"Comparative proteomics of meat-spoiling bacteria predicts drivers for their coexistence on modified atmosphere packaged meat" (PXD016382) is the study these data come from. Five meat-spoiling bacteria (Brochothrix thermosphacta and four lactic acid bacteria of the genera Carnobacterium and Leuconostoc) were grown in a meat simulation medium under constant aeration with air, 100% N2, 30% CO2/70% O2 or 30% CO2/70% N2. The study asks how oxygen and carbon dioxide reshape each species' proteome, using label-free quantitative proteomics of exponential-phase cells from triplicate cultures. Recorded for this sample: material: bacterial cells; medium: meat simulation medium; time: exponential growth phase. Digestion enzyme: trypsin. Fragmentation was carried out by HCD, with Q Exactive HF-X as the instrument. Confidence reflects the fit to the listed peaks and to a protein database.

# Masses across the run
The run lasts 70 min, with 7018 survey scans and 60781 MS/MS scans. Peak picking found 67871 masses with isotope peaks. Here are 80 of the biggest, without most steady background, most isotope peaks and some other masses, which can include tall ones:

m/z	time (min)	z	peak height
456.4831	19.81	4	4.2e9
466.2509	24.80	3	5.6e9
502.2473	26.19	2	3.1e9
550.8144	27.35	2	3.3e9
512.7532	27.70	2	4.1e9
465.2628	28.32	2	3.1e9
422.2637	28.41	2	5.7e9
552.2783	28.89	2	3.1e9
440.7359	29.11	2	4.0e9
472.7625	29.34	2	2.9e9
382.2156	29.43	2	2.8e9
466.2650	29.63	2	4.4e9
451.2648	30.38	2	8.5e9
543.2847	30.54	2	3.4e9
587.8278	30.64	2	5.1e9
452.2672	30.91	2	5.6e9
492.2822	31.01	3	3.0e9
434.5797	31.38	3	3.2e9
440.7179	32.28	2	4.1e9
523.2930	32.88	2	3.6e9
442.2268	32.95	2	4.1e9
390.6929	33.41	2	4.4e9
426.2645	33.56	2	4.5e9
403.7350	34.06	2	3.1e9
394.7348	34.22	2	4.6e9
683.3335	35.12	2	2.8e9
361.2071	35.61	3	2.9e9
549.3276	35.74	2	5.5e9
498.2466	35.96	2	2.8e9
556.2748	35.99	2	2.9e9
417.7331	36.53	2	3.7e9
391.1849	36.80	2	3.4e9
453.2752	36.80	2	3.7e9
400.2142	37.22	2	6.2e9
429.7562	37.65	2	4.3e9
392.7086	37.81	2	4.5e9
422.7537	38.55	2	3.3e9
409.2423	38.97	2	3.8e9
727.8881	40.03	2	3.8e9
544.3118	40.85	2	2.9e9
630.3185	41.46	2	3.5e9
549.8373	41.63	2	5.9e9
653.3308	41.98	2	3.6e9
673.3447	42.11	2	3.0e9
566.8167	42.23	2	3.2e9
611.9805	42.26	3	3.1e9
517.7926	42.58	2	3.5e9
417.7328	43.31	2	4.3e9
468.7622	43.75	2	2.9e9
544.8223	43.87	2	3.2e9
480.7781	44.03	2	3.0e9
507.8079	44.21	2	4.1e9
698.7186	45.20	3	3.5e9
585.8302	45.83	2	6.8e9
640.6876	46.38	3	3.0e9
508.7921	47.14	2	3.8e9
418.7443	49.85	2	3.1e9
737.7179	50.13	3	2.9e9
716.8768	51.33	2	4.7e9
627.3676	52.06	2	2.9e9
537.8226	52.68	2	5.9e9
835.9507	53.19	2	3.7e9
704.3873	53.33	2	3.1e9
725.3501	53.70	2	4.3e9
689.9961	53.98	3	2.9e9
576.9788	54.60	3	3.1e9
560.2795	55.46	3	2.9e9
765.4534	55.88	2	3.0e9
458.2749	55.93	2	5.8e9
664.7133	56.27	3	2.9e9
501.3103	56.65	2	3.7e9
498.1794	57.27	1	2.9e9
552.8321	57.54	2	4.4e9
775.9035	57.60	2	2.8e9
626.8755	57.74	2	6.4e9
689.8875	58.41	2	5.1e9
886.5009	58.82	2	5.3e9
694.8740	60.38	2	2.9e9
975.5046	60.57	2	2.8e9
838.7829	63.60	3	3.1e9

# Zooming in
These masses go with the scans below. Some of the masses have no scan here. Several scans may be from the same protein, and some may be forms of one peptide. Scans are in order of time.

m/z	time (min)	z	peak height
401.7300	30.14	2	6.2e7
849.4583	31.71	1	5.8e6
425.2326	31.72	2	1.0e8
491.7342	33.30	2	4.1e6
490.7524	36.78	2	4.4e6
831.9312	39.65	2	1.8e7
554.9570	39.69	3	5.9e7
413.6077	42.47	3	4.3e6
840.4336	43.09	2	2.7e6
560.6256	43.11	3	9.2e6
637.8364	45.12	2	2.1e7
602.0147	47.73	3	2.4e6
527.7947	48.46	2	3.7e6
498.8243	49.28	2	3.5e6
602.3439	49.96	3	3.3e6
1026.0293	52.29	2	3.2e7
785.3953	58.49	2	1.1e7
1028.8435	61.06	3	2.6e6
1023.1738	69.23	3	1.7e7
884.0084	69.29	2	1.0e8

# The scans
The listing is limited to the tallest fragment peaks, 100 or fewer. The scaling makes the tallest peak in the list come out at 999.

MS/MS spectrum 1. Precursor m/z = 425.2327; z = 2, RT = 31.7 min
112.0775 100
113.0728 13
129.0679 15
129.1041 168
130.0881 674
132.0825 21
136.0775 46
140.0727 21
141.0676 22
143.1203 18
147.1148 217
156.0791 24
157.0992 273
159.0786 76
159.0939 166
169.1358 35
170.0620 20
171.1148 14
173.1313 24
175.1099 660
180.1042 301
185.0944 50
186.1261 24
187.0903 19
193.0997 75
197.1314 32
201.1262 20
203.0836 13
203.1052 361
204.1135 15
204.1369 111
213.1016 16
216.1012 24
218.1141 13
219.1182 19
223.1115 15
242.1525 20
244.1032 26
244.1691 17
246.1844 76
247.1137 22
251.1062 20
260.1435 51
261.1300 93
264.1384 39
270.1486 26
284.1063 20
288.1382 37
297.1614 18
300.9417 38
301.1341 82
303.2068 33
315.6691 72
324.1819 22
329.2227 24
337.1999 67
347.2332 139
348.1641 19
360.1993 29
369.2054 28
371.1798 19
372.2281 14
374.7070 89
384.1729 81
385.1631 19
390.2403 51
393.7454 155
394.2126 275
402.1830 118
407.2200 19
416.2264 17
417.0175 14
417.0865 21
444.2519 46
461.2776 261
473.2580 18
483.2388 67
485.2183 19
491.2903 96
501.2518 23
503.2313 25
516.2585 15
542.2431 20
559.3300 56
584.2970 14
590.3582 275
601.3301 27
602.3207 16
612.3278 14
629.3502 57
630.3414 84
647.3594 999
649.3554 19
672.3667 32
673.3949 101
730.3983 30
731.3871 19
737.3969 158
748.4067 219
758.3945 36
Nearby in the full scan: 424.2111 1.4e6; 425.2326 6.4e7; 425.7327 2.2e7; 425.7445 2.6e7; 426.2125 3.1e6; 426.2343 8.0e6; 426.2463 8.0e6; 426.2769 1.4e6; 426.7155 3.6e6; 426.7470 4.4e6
Matches:
1. TTWNTVK [99%]
Source protein: 1,4-dihydroxy-2-naphthoyl-CoA synthase (menB, A0AB35FYJ3)
What each peak is: y1 at 147.1148; y2 at 246.1844; y3 at 347.2332; y4 at 461.2776; y5 at 647.3594; y5 2+ at 324.1819; y6 at 748.4067; y6 2+ at 374.7070; b2 at 203.1052; b4 at 503.2313; y1-H2O at 129.1041; y1-NH3 at 130.0881; y3-H2O at 329.2227; y4-NH3 at 444.2519; y5-H2O at 629.3502; y5-NH3 2+ at 315.6691; y6-H2O at 730.3983; y6-NH3 at 731.3871; b2-H2O at 185.0944; b3-H2O at 371.1798; b4-H2O at 485.2183; a2 at 175.1099; precursor-H2O 2+ at 416.2264; internal TV-CO at 173.1313; internal TV at 201.1262; internal NT at 216.1012; internal TW-CO at 260.1435; internal TW at 288.1382; internal WN at 301.1341; internal TWN-H2O at 384.1729; internal TWN at 402.1830; internal WNTV at 501.2518; imm(W) at 159.0939
Likely interfering peptide: IM[Oxidation]VTSVGK (2+, m/z 425.75): y2 at 204.1369; b2 at 261.1300; y3 at 303.2068; b3 at 360.1993; y4 at 390.2403; y5 at 491.2903; y6 at 590.3582; y7 at 737.3969

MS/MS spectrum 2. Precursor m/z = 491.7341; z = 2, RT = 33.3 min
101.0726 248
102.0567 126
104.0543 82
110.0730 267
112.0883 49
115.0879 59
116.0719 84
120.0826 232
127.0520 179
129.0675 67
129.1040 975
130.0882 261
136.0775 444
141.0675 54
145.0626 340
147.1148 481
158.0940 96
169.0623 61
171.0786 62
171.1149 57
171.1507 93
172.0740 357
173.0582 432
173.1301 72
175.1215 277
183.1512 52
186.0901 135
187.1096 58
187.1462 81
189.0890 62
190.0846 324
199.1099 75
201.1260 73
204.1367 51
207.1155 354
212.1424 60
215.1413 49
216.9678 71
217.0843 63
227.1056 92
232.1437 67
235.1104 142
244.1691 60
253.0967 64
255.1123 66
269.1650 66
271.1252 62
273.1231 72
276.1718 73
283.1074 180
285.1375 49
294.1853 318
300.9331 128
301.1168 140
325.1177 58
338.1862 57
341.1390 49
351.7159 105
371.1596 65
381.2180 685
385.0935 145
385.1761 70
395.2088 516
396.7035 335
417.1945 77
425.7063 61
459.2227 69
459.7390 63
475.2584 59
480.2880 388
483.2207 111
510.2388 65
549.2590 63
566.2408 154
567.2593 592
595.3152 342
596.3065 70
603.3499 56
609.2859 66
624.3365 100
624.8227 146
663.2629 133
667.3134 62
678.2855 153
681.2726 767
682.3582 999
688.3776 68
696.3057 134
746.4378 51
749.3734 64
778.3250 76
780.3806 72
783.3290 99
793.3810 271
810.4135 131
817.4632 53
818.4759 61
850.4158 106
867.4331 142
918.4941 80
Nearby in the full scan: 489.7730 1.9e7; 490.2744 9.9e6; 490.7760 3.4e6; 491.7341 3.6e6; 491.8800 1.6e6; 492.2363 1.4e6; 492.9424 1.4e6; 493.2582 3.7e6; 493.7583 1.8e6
Matches:
1. N[Deamidated]GQSDVSFK [99%]
Source protein: Peptide methionine sulfoxide reductase MsrA (msrA, A0AB35G0R9)
What each peak is: y1 at 147.1148; y2 at 294.1853; y3 at 381.2180; y4 at 480.2880; y5 at 595.3152; y7 at 810.4135; y8 at 867.4331; b2 at 173.0582; b3 at 301.1168; y1-H2O at 129.1040; y1-NH3 at 130.0882; y2-H2O at 276.1718; y7-NH3 at 793.3810; y7-H2O 2+ at 396.7035; y8-NH3 2+ at 425.7063; b3-H2O at 283.1074; a2 at 145.0626; a3 at 273.1231; precursor-NH3 2+ at 483.2207; imm(Q) at 101.0726; imm(F) at 120.0826

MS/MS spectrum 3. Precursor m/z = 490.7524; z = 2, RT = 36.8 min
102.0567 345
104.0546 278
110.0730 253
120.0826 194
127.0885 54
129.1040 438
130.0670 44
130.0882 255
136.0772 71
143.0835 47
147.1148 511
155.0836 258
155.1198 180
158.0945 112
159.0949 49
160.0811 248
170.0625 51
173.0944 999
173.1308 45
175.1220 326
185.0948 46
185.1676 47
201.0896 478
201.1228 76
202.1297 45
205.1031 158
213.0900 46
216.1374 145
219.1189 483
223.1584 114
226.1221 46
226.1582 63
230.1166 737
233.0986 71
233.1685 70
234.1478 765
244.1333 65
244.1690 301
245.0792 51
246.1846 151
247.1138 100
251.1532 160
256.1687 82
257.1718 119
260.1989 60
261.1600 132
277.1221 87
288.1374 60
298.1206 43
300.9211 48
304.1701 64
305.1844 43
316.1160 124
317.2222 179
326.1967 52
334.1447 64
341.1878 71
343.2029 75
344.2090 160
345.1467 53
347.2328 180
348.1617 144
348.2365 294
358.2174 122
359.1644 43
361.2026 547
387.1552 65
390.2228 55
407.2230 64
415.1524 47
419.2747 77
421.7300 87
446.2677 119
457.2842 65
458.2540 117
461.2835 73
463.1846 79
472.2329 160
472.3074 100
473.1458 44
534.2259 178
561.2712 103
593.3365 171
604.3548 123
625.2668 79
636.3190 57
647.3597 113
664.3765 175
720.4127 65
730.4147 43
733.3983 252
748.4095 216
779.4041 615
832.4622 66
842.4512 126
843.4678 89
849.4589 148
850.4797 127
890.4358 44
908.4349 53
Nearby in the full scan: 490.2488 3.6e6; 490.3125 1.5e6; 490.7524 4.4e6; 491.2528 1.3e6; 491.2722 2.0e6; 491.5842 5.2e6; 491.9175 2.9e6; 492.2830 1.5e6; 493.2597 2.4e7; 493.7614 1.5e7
Relative to scan 1, this peptide measures about 131.04 Da heavier. Shared peaks include that scan's y1, y2, y3, y5 and y6. Shifted by that mass: that scan's b2 to 334.1447 (b3 here).
Matches:
1. MTTWNTVK [90%]
Source protein: 1,4-dihydroxy-2-naphthoyl-CoA synthase (menB, A0AB35FYJ3)
What each peak is: y1 at 147.1148; y2 at 246.1846; y3 at 347.2328; y5 at 647.3597; y6 at 748.4095; y7 at 849.4589; b2 at 233.0986; b3 at 334.1447; y1-H2O at 129.1040; y1-NH3 at 130.0882; a2 at 205.1031; imm(M) at 104.0546; imm(W) at 159.0949
Likely interfering peptide: AEDAFEAVK (2+, m/z 490.25): b2 at 201.0896; b3 at 316.1160; y3 at 317.2222; b4 at 387.1552; y4 at 446.2677; b5 at 534.2259; y5 at 593.3365; y6 at 664.3765; y7 at 779.4041

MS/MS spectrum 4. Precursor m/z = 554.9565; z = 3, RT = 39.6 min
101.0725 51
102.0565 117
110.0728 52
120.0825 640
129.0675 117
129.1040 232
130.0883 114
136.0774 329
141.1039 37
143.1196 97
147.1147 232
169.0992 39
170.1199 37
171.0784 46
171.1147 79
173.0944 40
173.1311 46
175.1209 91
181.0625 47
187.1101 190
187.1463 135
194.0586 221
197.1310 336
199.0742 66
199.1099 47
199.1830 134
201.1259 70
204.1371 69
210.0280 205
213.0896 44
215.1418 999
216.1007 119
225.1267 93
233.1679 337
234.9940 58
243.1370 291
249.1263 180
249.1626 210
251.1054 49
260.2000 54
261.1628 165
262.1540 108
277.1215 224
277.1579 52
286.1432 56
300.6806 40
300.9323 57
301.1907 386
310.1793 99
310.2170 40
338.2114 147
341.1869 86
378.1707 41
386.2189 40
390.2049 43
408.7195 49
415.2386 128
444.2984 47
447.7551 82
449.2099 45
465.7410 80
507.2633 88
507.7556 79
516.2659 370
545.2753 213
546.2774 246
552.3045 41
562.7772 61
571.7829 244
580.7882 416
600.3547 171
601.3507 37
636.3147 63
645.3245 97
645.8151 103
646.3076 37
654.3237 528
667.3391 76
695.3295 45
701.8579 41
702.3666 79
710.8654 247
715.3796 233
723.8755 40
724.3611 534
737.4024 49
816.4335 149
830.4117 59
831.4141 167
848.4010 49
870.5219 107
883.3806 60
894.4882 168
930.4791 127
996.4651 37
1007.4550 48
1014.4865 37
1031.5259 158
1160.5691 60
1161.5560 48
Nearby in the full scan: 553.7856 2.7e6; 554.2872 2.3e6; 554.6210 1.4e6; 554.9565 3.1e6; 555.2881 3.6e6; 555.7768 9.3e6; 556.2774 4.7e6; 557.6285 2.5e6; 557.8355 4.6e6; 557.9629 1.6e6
Matches:
1. EILFETNTDGKNPGK [99%]
Source protein: 1,4-dihydroxy-2-naphthoyl-CoA synthase (menB, A0AB35FYJ3)
What each peak is: y1 at 147.1147; y2 at 204.1371; y3 at 301.1907; y4 at 415.2386; y6 at 600.3547; y6 2+ at 300.6806; y7 at 715.3796; y8 at 816.4335; y8 2+ at 408.7195; y9 at 930.4791; y9 2+ at 465.7410; y10 at 1031.5259; y10 2+ at 516.2659; y11 at 1160.5691; y11 2+ at 580.7882; y12 2+ at 654.3237; y13 2+ at 710.8654; b2 at 243.1370; y1-H2O at 129.1040; y1-NH3 at 130.0883; y2-NH3 at 187.1101; y10-H2O 2+ at 507.2633; y10-NH3 2+ at 507.7556; y11-H2O 2+ at 571.7829; y12-H2O 2+ at 645.3245; y12-NH3 2+ at 645.8151; y13-H2O 2+ at 701.8579; b2-H2O at 225.1267; b3-H2O at 338.2114; b7-NH3 at 830.4117; a1 at 102.0565; a2 at 215.1418; internal TN at 216.1007; internal LF-CO at 233.1679; internal FE-CO at 249.1263; internal LF at 261.1628; internal FE at 277.1215; internal FET at 378.1707; internal LFE at 390.2049; imm(F) at 120.0825

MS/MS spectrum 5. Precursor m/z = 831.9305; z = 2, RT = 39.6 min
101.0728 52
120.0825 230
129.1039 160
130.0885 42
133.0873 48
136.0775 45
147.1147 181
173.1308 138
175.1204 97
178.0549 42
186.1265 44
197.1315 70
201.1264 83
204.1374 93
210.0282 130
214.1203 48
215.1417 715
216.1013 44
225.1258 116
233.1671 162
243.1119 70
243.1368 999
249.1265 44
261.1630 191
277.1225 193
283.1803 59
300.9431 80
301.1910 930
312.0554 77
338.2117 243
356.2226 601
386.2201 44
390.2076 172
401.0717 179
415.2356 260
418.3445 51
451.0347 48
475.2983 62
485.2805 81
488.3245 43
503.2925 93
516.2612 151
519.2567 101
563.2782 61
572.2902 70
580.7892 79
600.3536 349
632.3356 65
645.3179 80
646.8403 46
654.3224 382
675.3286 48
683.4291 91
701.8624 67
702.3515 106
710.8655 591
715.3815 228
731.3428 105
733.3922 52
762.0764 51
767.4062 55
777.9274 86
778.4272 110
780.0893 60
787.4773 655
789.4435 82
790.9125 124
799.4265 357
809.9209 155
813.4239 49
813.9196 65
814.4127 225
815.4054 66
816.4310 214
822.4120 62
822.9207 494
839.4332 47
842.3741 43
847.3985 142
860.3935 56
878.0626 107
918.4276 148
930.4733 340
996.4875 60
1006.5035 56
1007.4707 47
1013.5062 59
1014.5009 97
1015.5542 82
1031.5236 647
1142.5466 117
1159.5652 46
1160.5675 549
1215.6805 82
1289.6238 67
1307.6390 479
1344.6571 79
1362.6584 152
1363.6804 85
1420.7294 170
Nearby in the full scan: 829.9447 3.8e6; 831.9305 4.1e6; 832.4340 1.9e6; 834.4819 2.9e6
Same neutral mass as scan 4, in a different charge state and at about the same time. Recurring here: scan 4's y8, y9, y10, y10 2+, y11, y11 2+, y12 2+ and y13 2+.
Matches:
1. EILFETNTDGKNPGK [99%]
Source protein: 1,4-dihydroxy-2-naphthoyl-CoA synthase (menB, A0AB35FYJ3)
What each peak is: y1 at 147.1147; y2 at 204.1374; y3 at 301.1910; y4 at 415.2356; y6 at 600.3536; y7 at 715.3815; y8 at 816.4310; y9 at 930.4733; y10 at 1031.5236; y10 2+ at 516.2612; y11 at 1160.5675; y11 2+ at 580.7892; y12 at 1307.6390; y12 2+ at 654.3224; y13 at 1420.7294; y13 2+ at 710.8655; y14 2+ at 767.4062; b2 at 243.1368; b3 at 356.2226; b4 at 503.2925; b5 at 632.3356; b6 at 733.3922; b12 at 1362.6584; y1-H2O at 129.1039; y1-NH3 at 130.0885; y2-H2O at 186.1265; y3-H2O at 283.1803; y10-H2O at 1013.5062; y10-NH3 at 1014.5009; y12-H2O at 1289.6238; y12-H2O 2+ at 645.3179; y13-H2O 2+ at 701.8624; y13-NH3 2+ at 702.3515; b2-H2O at 225.1258; b3-H2O at 338.2117; b4-H2O at 485.2805; b12-H2O at 1344.6571; a2 at 215.1417; a4 at 475.2983; precursor-H2O 2+ at 822.9207; internal TN at 216.1013; internal LF-CO at 233.1671; internal FE-CO at 249.1265; internal LF at 261.1630; internal FE at 277.1225; internal LFE at 390.2076; imm(F) at 120.0825

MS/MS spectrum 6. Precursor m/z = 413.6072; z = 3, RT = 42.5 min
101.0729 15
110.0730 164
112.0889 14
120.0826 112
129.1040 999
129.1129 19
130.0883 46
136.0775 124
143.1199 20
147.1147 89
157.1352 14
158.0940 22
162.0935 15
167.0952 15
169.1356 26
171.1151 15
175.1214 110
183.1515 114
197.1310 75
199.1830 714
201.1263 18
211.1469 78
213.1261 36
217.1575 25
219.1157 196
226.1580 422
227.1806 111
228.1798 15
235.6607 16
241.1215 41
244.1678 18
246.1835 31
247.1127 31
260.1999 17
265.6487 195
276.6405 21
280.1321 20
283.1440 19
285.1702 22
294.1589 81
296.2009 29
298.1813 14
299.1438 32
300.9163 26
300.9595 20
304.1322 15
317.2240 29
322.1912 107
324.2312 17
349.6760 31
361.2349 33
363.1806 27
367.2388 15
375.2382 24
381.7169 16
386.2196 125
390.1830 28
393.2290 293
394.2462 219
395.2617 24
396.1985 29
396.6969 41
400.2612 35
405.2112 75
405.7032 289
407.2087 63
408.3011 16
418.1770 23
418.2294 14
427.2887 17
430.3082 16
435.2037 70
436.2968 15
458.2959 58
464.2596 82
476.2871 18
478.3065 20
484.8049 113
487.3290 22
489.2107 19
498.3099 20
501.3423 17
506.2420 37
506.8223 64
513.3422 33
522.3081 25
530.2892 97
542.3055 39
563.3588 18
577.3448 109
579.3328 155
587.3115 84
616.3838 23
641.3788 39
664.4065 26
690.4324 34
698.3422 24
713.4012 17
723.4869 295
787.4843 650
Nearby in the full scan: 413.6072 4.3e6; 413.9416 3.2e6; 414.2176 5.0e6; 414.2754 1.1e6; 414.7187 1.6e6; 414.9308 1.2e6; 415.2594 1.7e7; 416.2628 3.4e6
Matches:
1. IIPKPIIAM[Oxidation]VK [99%]
Source protein: 1,4-dihydroxy-2-naphthoyl-CoA synthase (menB, A0AB35FYJ3)
What each peak is: y1 at 147.1147; y2 at 246.1835; y4 at 464.2596; y5 at 577.3448; y6 at 690.4324; y7 at 787.4843; y7 2+ at 394.2462; y8 2+ at 458.2959; y9 2+ at 506.8223; y10 2+ at 563.3588; b2 at 227.1806; b3 at 324.2312; y1-H2O at 129.1040; y1-NH3 at 130.0883; y4-CH4SO at 400.2612; y5-CH4SO at 513.3422; y7-CH4SO at 723.4869; y9-NH3 2+ at 498.3099; a2 at 199.1830; internal IPKP at 436.2968; internal PIIAM[Oxidation] at 542.3055; internal PIIAM[Oxidation]V at 641.3788

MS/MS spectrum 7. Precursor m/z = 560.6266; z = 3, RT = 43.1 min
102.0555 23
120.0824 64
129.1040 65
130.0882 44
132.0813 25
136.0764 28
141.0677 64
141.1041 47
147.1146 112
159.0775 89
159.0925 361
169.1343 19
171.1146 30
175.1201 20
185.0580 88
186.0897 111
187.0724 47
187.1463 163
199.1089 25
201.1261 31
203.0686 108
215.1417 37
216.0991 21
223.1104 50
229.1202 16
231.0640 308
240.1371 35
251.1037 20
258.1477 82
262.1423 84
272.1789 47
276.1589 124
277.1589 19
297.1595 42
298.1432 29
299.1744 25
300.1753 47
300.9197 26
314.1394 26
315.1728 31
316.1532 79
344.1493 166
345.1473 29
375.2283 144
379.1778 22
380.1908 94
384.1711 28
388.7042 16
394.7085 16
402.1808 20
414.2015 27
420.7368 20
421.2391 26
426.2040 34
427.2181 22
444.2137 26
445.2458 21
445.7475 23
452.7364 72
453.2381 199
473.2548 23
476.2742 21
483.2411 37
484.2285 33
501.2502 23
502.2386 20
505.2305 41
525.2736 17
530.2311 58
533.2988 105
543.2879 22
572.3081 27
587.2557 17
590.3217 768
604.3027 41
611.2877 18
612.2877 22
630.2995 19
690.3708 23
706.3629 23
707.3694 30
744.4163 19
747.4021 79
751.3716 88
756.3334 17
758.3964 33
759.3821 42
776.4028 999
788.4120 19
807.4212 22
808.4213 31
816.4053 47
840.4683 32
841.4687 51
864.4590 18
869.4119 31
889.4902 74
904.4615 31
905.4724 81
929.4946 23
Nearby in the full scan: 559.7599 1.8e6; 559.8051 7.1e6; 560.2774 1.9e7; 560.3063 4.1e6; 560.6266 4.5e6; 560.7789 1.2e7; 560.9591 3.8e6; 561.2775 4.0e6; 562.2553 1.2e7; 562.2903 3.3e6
Matches:
1. GENYRPVIFVNDEK [90%]
Source protein: Peptide methionine sulfoxide reductase MsrA (msrA, A0AB35G0R9)
What each peak is: y1 at 147.1146; y2 at 276.1589; y4 at 505.2305; y5 at 604.3027; y6 at 751.3716; y7 at 864.4590; y11 2+ at 690.3708; y12 2+ at 747.4021; b2 at 187.0724; b7 at 816.4053; b8 at 929.4946; y1-H2O at 129.1040; y1-NH3 at 130.0882; y2-H2O at 258.1477; y8-H2O 2+ at 473.2548; a2 at 159.0775; a7 at 788.4120; imm(E) at 102.0555; imm(F) at 120.0824; imm(Y) at 136.0764
Likely interfering peptide: DDIWGGTVEK (2+, m/z 560.28): b2 at 231.0640; b3 at 344.1493; y3 at 375.2283; y4 at 476.2742; b4 at 530.2311; y5 at 533.2988; b5 at 587.2557; y6 at 590.3217; y7 at 776.4028; y8 at 889.4902

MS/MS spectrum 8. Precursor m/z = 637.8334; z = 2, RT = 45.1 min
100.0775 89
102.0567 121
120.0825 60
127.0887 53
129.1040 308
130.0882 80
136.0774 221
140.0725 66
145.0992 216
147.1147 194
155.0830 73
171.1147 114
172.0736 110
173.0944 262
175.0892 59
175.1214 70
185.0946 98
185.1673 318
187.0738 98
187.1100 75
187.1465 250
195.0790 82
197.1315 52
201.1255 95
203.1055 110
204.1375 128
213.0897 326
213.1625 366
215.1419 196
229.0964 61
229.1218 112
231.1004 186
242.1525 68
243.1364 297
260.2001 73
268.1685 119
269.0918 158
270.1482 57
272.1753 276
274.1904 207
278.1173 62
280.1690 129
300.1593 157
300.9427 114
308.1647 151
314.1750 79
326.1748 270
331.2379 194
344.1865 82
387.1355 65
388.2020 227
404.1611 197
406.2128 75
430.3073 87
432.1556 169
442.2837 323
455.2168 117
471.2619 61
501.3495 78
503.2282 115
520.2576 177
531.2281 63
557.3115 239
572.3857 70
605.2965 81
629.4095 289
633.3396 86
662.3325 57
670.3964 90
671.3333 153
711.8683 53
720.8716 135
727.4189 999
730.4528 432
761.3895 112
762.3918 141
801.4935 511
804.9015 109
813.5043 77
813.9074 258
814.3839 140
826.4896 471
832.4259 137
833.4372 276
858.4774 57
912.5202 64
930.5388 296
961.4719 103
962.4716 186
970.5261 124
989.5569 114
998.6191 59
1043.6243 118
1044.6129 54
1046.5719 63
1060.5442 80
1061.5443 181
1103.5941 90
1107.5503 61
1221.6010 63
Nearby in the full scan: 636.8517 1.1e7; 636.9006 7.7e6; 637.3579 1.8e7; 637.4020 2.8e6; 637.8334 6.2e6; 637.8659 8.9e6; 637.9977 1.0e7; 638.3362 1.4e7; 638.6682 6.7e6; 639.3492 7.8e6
Matches:
1. GNGGYVGIDGIPR [99%]
Source protein: 1,4-dihydroxy-2-naphthoyl-CoA synthase (menB, A0AB35FYJ3)
What each peak is: y1 at 175.1214; y2 at 272.1753; y4 at 442.2837; y5 at 557.3115; y6 at 670.3964; y7 at 727.4189; y8 at 826.4896; y9 at 989.5569; y10 at 1046.5719; y11 at 1103.5941; b2 at 172.0736; b3 at 229.0964; b4-NH3 at 269.0918; b5-NH3 at 432.1556; b6-NH3 at 531.2281; internal GIP at 268.1685; internal GGY at 278.1173; imm(Y) at 136.0774
Likely interfering peptide: ETLEATGAAVALK (2+, m/z 637.36): y1 at 147.1147; b2 at 231.1004; y2 at 260.2001; y3 at 331.2379; b3 at 344.1865; y4 at 430.3073; y5 at 501.3495; y6 at 572.3857; y7 at 629.4095; y8 at 730.4528; y9 at 801.4935; y10 at 930.5388; y11 at 1043.6243

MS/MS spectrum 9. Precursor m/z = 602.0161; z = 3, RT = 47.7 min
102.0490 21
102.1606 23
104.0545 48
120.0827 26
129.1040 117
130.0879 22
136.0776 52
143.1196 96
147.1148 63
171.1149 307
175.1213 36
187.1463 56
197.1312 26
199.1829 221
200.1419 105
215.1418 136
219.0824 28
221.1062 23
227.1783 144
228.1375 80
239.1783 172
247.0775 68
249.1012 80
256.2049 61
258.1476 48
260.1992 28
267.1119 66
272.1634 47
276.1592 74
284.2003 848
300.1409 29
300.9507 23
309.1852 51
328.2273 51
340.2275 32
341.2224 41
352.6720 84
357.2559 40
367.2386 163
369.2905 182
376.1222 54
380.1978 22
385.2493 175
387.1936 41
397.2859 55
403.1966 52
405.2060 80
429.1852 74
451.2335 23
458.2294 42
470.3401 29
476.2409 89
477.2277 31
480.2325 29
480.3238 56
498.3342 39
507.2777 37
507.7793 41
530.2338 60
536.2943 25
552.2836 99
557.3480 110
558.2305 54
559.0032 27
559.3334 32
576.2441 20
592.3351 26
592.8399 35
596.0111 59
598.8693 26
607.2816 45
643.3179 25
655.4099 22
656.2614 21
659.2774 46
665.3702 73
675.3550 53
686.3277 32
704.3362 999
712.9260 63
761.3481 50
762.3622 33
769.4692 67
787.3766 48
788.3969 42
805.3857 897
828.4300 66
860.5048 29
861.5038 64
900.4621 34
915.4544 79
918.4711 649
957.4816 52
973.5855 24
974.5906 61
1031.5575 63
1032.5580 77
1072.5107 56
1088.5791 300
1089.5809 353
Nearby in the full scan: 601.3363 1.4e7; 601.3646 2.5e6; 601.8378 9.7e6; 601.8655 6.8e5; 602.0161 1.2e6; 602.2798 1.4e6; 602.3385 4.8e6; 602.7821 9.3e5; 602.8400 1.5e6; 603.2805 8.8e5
Matches:
1. EHLDILNNGLKPLATR [90%]
Source protein: Peptide methionine sulfoxide reductase MsrA (msrA, A0AB35G0R9)
What each peak is: y1 at 175.1213; y5 at 557.3480; y11 2+ at 598.8693; y12 2+ at 655.4099; y13 2+ at 712.9260; y14 2+ at 769.4692; y15 3+ at 559.0032; b2 at 267.1119; b3 at 380.1978; b2-H2O at 249.1012; precursor-H2O 3+ at 596.0111; y15 3+ M+1 at 559.3334
Likely interfering peptide: MDEYIFTER (2+, m/z 602.28): b2 at 247.0775; b3 at 376.1222; y4 at 552.2836; y5 at 665.3702; y7 at 957.4816; y8 at 1072.5107

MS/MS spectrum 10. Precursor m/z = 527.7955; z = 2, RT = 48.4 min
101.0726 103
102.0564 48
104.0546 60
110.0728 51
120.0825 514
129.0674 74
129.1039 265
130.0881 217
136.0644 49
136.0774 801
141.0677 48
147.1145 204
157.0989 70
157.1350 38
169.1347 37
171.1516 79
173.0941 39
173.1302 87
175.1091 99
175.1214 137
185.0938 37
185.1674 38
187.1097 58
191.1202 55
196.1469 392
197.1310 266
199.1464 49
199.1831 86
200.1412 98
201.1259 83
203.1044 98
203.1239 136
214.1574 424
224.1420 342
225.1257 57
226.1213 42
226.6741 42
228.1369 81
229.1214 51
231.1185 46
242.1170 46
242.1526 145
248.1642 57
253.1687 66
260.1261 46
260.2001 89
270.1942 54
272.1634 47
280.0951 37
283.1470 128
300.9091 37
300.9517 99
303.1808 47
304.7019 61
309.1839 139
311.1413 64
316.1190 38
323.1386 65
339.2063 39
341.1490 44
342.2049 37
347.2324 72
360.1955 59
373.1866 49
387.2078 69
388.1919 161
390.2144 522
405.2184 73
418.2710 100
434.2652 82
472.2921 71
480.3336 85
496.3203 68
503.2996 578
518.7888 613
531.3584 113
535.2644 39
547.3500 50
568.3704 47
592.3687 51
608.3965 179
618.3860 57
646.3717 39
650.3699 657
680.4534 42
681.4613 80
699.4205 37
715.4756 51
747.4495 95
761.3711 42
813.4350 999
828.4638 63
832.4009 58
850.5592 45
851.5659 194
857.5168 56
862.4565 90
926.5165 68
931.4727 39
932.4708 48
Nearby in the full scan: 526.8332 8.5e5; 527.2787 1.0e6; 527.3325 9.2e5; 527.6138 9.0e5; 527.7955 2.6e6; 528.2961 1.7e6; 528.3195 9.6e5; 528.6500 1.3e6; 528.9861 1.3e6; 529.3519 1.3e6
Matches:
1. QLYFLSQR [99%]
Source protein: Peptide methionine sulfoxide reductase MsrA (msrA, A0AB35G0R9)
What each peak is: y1 at 175.1214; y2 at 303.1808; y3 at 390.2144; y4 at 503.2996; y5 at 650.3699; y6 at 813.4350; y7 at 926.5165; b2 at 242.1526; b3 at 405.2184; y3-NH3 at 373.1866; b2-H2O at 224.1420; b2-NH3 at 225.1257; b3-H2O at 387.2078; b3-NH3 at 388.1919; b4-NH3 at 535.2644; b7-H2O at 862.4565; a1 at 101.0726; a2 at 214.1574; precursor-H2O 2+ at 518.7888; internal LS-CO at 173.1302; internal LS at 201.1259; internal YF-CO at 283.1470; internal YF at 311.1413; imm(F) at 120.0825; imm(Y) at 136.0774
Likely interfering peptide: LRPLQIDEAISVTK (3+, m/z 528.32): y1 at 147.1145; y2 at 248.1642; b2 at 270.1942; y3 at 347.2324; y4 at 434.2652; b4 at 480.3336; y5 at 547.3500; b5 at 608.3965; y6 at 618.3860

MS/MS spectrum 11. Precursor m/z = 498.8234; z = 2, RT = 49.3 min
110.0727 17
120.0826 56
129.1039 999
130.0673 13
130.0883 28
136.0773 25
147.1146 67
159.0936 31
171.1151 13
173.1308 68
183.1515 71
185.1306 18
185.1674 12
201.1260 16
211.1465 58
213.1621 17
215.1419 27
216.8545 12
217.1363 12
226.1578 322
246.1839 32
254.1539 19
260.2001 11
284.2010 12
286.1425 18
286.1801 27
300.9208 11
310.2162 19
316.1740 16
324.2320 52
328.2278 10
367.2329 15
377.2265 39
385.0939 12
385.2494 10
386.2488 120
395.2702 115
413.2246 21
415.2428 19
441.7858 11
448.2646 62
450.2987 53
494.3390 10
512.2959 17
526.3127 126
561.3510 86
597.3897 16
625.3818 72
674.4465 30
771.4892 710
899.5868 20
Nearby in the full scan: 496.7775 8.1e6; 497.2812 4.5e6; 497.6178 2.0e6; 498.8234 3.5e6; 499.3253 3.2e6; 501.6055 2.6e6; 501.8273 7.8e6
Relative to scan 6, this peptide measures about 242.17 Da lighter. The peaks in common include scan 6's y1 and y2. Moved by the same mass: that scan's y6 to 448.2646 (y4 here).
Matches:
1. PKPIIAMVK [99%]
Source protein: 1,4-dihydroxy-2-naphthoyl-CoA synthase (menB, A0AB35FYJ3)
What each peak is: y1 at 147.1146; y2 at 246.1839; y3 at 377.2265; y4 at 448.2646; y5 at 561.3510; y7 at 771.4892; y7 2+ at 386.2488; y8 at 899.5868; y8 2+ at 450.2987; b2 at 226.1578; y1-H2O at 129.1039; y1-NH3 at 130.0883; y8-NH3 2+ at 441.7858; b7-H2O 2+ at 367.2329; internal PI-CO at 183.1515; internal IA at 185.1306; internal PI at 211.1465; internal IAM at 316.1740; internal PII at 324.2320; internal PIIA at 395.2702; internal IAMV at 415.2428; internal PIIAM at 526.3127; internal PIIAMV at 625.3818

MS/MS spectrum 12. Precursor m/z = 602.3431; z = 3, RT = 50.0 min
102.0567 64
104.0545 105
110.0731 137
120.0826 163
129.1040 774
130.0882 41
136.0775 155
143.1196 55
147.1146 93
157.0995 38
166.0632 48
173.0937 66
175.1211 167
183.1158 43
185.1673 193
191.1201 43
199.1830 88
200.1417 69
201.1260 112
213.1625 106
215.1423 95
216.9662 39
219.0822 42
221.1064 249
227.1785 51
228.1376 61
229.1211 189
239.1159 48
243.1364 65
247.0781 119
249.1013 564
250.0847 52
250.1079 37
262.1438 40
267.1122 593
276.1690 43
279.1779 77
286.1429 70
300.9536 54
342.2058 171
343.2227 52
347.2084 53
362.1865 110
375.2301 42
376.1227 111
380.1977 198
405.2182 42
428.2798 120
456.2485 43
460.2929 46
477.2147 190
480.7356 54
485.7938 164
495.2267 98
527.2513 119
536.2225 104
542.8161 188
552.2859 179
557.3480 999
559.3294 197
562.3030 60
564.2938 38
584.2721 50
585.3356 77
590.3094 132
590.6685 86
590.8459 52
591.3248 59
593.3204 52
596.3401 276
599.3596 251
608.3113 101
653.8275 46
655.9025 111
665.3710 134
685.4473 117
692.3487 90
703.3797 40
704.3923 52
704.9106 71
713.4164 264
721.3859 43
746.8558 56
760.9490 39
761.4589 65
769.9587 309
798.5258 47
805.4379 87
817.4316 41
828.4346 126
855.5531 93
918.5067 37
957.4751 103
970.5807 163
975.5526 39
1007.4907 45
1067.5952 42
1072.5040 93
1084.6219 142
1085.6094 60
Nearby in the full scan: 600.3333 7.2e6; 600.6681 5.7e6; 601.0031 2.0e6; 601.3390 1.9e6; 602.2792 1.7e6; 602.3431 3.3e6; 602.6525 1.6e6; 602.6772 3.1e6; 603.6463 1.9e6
Against scan 9, this peptide measures about 0.98 Da heavier. Shared peaks include scan 9's b2, b3, y1 and y5. Moved by the same mass, divided by the ion's charge: scan 9's y11 2+ to 599.3596, y12 2+ to 655.9025, y13 2+ to 713.4164, y14 2+ to 769.9587, y15 3+ to 559.3294.
Matches:
1. EHLDILNN[Deamidated]GLKPLATR [99%]
Source protein: Peptide methionine sulfoxide reductase MsrA (msrA, A0AB35G0R9)
What each peak is: y1 at 175.1211; y2 at 276.1690; y3 at 347.2084; y4 at 460.2929; y5 at 557.3480; y5 2+ at 279.1779; y6 at 685.4473; y6 2+ at 343.2227; y7 at 798.5258; y8 at 855.5531; y8 2+ at 428.2798; y9 at 970.5807; y9 2+ at 485.7938; y10 at 1084.6219; y10 2+ at 542.8161; y11 2+ at 599.3596; y12 2+ at 655.9025; y13 2+ at 713.4164; y14 2+ at 769.9587; y15 3+ at 559.3294; b2 at 267.1122; b3 at 380.1977; b4 at 495.2267; b5 at 608.3113; b9 at 1007.4907; y10-NH3 at 1067.5952; y11-NH3 2+ at 590.8459; y14-H2O 2+ at 760.9490; b2-H2O at 249.1013; b3-H2O at 362.1865; b4-H2O at 477.2147; b6-H2O at 703.3797; b7-H2O at 817.4316; a1 at 102.0567; a2 at 239.1159; precursor-H2O 3+ at 596.3401; internal AT at 173.0937; internal IL-CO at 199.1830; internal LN-CO at 200.1417; internal LD-CO at 201.1260; internal IL at 227.1785; internal LN at 228.1376; internal LD at 229.1211; internal N[Deamidated]GL at 286.1429; internal LDI at 342.2058; internal DILN at 456.2485; imm(H) at 110.0731

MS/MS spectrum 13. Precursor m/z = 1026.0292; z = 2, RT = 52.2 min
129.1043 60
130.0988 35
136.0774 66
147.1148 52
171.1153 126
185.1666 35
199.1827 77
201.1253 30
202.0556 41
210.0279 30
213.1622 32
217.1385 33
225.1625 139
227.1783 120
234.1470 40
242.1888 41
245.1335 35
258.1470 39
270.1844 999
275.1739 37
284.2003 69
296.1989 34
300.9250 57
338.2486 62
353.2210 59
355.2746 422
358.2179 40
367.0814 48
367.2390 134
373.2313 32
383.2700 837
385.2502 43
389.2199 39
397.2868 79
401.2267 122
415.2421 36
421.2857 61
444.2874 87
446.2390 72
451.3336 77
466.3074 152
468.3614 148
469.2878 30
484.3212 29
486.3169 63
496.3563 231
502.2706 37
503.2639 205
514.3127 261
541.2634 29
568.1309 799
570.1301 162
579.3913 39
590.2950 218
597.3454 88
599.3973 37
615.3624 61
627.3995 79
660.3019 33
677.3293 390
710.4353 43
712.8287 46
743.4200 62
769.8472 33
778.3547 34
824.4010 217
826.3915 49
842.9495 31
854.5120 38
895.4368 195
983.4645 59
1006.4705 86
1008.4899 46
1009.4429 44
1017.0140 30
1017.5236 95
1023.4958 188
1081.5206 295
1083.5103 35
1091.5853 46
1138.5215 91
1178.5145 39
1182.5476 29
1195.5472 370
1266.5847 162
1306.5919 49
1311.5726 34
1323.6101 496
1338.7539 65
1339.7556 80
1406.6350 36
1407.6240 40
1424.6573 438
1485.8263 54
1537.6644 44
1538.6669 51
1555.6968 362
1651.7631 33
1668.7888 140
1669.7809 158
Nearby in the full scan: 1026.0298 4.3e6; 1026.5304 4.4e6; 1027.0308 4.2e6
Matches:
1. IGVIIMTGAGDQAFSSGGNQK [99%]
Source protein: 1,4-dihydroxy-2-naphthoyl-CoA synthase (menB, A0AB35FYJ3)
What each peak is: y1 at 147.1148; y2 at 275.1739; y3 at 389.2199; y4 at 446.2390; y5 at 503.2639; y6 at 590.2950; y7 at 677.3293; y8 at 824.4010; y9 at 895.4368; y10 at 1023.4958; y11 at 1138.5215; y12 at 1195.5472; y13 at 1266.5847; y14 at 1323.6101; y15 at 1424.6573; y15 2+ at 712.8287; y16 at 1555.6968; y16 2+ at 778.3547; y17 at 1668.7888; b2 at 171.1153; b3 at 270.1844; b4 at 383.2700; b5 at 496.3563; b6 at 627.3995; y1-H2O at 129.1043; y2-NH3 at 258.1470; y7-NH3 at 660.3019; y10-NH3 at 1006.4705; y12-NH3 at 1178.5145; y14-NH3 at 1306.5919; y15-H2O at 1406.6350; y15-NH3 at 1407.6240; y16-NH3 at 1538.6669; y16-NH3 2+ at 769.8472; y17-NH3 at 1651.7631; y17-NH3 2+ at 826.3915; b7-H2O at 710.4353; a3 at 242.1888; a4 at 355.2746; a5 at 468.3614; precursor-H2O 2+ at 1017.0140; precursor-NH3 2+ at 1017.5236; internal VI-CO at 185.1666; internal II-CO at 199.1827; internal VI at 213.1622; internal IM-CO at 217.1385; internal II at 227.1783; internal IM at 245.1335; internal IIM at 358.2179; y17 M+1 at 1669.7809

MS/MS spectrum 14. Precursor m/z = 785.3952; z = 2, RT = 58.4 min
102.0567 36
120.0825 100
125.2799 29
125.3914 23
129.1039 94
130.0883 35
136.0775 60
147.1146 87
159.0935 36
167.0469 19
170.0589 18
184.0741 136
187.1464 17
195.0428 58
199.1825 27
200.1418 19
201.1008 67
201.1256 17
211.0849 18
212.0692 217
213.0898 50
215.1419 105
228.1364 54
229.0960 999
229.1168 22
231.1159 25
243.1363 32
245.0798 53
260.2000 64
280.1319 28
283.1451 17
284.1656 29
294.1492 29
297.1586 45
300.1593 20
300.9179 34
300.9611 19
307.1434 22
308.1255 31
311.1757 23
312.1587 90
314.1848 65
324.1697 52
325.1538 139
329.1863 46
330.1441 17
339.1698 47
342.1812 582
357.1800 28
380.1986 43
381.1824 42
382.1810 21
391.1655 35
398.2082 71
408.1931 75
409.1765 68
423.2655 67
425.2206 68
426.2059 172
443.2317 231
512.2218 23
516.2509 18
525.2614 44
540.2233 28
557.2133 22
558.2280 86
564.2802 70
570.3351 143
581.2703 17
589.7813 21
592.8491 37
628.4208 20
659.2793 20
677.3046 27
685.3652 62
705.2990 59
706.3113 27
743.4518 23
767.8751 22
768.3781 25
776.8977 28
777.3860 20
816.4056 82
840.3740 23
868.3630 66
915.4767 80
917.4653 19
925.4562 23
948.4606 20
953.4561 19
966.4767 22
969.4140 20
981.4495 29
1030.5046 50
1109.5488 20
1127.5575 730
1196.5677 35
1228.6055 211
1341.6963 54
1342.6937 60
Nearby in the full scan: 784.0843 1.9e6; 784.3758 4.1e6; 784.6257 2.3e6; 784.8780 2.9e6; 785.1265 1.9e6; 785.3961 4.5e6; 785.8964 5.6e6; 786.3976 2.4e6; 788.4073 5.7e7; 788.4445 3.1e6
Matches:
1. NNLTPDVMDFYLK [99%]
Source protein: Peptide methionine sulfoxide reductase MsrA (msrA, A0AB35G0R9)
What each peak is: y1 at 147.1146; y2 at 260.2000; y3 at 423.2655; y4 at 570.3351; y5 at 685.3652; y6 at 816.4056; y7 at 915.4767; y8 at 1030.5046; y9 at 1127.5575; y9 2+ at 564.2802; y10 at 1228.6055; y11 at 1341.6963; b2 at 229.0960; b3 at 342.1812; b4 at 443.2317; y1-H2O at 129.1039; y1-NH3 at 130.0883; y9-H2O at 1109.5488; b2-H2O at 211.0849; b2-NH3 at 212.0692; b3-H2O at 324.1697; b3-NH3 at 325.1538; b4-H2O at 425.2206; b4-NH3 at 426.2059; a2 at 201.1008; a3 at 314.1848; internal LT-CO at 187.1464; internal NL-CO at 200.1418; internal PD at 213.0898; internal LT at 215.1419; internal NL at 228.1364; internal NLT-H2O at 311.1757; internal PDV at 312.1587; internal NLT at 329.1863; internal MDFY at 557.2133; internal PDVMD at 558.2280; internal PDVMDF at 705.2990; imm(F) at 120.0825; imm(Y) at 136.0775; y11 M+1 at 1342.6937

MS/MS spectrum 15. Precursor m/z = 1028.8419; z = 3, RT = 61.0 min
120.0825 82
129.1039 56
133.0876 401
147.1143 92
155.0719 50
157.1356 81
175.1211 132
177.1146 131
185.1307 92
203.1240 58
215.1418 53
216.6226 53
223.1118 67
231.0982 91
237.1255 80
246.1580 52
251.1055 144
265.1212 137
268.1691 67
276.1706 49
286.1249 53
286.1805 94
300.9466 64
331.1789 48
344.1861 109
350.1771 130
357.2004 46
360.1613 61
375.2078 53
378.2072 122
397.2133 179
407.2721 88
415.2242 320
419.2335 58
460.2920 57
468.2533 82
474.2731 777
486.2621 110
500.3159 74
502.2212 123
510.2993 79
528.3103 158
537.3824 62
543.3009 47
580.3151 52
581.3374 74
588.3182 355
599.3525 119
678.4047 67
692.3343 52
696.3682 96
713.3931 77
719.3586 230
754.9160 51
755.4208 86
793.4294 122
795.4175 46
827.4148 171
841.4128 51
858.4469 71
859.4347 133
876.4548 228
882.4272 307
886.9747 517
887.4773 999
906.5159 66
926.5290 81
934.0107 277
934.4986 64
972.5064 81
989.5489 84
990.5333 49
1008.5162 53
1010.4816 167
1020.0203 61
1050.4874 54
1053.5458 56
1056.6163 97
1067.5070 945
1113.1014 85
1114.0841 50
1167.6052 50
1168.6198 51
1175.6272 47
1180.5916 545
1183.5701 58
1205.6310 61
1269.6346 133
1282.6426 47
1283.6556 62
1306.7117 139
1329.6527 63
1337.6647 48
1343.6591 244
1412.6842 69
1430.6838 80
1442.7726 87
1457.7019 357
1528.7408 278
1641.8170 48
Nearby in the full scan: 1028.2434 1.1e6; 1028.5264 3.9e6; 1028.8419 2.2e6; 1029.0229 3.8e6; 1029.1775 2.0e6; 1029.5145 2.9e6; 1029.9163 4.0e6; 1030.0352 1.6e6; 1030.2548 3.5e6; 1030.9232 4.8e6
Matches:
1. ITMNDIATHNAFTPGMVSEM[Oxidation]IDAFTIAR as its M+1 isotope [90%]
Source protein: 1,4-dihydroxy-2-naphthoyl-CoA synthase (menB, A0AB35FYJ3)
What each peak is: y1 at 175.1211; y2 at 246.1580; y4 at 460.2920; y6 at 678.4047; y7 at 793.4294; y7 2+ at 397.2133; y8 at 906.5159; y9 at 1053.5458; y11 at 1269.6346; y15 2+ at 827.4148; b2 at 215.1418; b12 at 1329.6527; b13 at 1430.6838; y9-CH4SO at 989.5489; y11-CH4SO at 1205.6310; y15-CH4SO 2+ at 795.4175; b13-H2O at 1412.6842; imm(F) at 120.0825

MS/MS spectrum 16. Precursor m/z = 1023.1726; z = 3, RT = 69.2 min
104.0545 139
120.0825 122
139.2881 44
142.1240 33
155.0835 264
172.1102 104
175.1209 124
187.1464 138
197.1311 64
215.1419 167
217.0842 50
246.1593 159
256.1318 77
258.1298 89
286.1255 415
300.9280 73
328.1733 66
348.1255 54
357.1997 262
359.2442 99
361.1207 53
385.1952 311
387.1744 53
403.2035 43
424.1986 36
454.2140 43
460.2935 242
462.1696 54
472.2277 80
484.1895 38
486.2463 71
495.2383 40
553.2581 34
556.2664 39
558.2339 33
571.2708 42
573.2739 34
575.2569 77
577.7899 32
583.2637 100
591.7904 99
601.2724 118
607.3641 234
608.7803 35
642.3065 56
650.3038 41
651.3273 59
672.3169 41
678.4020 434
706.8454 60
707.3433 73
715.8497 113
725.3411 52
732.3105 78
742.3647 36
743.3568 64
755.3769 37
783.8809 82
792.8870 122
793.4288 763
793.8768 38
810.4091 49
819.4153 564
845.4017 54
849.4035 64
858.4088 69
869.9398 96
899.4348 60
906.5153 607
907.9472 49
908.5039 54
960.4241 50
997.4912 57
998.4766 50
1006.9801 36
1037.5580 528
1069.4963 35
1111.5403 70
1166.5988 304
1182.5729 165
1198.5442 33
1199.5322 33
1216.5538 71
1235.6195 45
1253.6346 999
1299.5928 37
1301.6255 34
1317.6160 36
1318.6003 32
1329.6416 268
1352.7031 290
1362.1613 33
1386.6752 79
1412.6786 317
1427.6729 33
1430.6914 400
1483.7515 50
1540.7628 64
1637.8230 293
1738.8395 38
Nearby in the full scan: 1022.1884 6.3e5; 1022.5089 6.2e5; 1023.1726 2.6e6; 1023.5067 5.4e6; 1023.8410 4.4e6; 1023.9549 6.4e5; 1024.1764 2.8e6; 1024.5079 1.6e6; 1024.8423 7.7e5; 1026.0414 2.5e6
Matches:
1. ITMNDIATHNAFTPGMVSEMIDAFTIAR [99%]
Source protein: 1,4-dihydroxy-2-naphthoyl-CoA synthase (menB, A0AB35FYJ3)
What each peak is: y1 at 175.1209; y2 at 246.1593; y3 at 359.2442; y4 at 460.2935; y5 at 607.3641; y6 at 678.4020; y7 at 793.4288; y8 at 906.5153; y9 at 1037.5580; y10 at 1166.5988; y11 at 1253.6346; y12 at 1352.7031; y13 at 1483.7515; y14 at 1540.7628; y15 at 1637.8230; y15 2+ at 819.4153; y16 2+ at 869.9398; b2 at 215.1419; b5 at 575.2569; b9 at 997.4912; b10 at 1111.5403; b10 2+ at 556.2664; b11 at 1182.5729; b11 2+ at 591.7904; b12 at 1329.6416; b13 at 1430.6914; b13 2+ at 715.8497; b15 2+ at 792.8870; b16 2+ at 858.4088; b17 2+ at 907.9472; y11-H2O at 1235.6195; y15-H2O 2+ at 810.4091; b2-H2O at 197.1311; b3-H2O at 328.1733; b5-NH3 at 558.2339; b13-H2O at 1412.6786; b13-H2O 2+ at 706.8454; b14-H2O 2+ at 755.3769; b15-H2O 2+ at 783.8809; b16-H2O 2+ at 849.4035; b17-NH3 2+ at 899.4348; b19-H2O 2+ at 1006.9801; a2 at 187.1464; internal PG at 155.0835; internal SE at 217.0842; internal TPG at 256.1318; internal PGM at 286.1255; internal SEM at 348.1255; internal MND at 361.1207; internal PGMV at 385.1952; internal TPGM at 387.1744; internal FTPG at 403.2035; internal ATHN at 424.1986; internal TMND at 462.1696; internal PGMVS at 472.2277; internal PGMVSE at 601.2724; imm(M) at 104.0545; imm(F) at 120.0825; b13-H2O 2+ M+1 at 707.3433

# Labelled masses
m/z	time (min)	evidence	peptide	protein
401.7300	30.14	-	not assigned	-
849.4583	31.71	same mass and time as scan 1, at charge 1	TTWNTVK	menB
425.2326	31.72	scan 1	TTWNTVK	menB
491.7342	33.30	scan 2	N[Deamidated]GQSDVSFK	msrA
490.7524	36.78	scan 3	MTTWNTVK	menB
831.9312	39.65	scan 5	EILFETNTDGKNPGK	menB
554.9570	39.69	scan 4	EILFETNTDGKNPGK	menB
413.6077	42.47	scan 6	IIPKPIIAM[Oxidation]VK	menB
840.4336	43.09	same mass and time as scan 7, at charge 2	GENYRPVIFVNDEK	msrA
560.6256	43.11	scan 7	GENYRPVIFVNDEK	msrA
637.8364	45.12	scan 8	GNGGYVGIDGIPR	menB
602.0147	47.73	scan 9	EHLDILNNGLKPLATR	msrA
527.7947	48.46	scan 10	QLYFLSQR	msrA
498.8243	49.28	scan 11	PKPIIAMVK	menB
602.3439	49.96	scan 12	EHLDILNN[Deamidated]GLKPLATR	msrA
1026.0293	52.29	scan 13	IGVIIMTGAGDQAFSSGGNQK	menB
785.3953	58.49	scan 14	NNLTPDVMDFYLK	msrA
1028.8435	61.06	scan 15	ITMNDIATHNAFTPGMVSEM[Oxidation]IDAFTIAR as its M+1 isotope	menB
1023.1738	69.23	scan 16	ITMNDIATHNAFTPGMVSEMIDAFTIAR	menB
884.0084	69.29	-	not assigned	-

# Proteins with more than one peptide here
- Scans 1, 3, 4, 5, 6, 8, 11, 13, 15 and 16: 8 peptides of 1,4-dihydroxy-2-naphthoyl-CoA synthase (menB, A0AB35FYJ3). These scans cover residues 1-8, 12-26, 30-57, 62-82, 85-97 and 109-119 of its 277 residues.
- Scans 2, 7, 9, 10, 12 and 14: 5 peptides of Peptide methionine sulfoxide reductase MsrA (msrA, A0AB35G0R9). These scans cover residues 34-71, 184-197 and 255-262 of its 273 residues.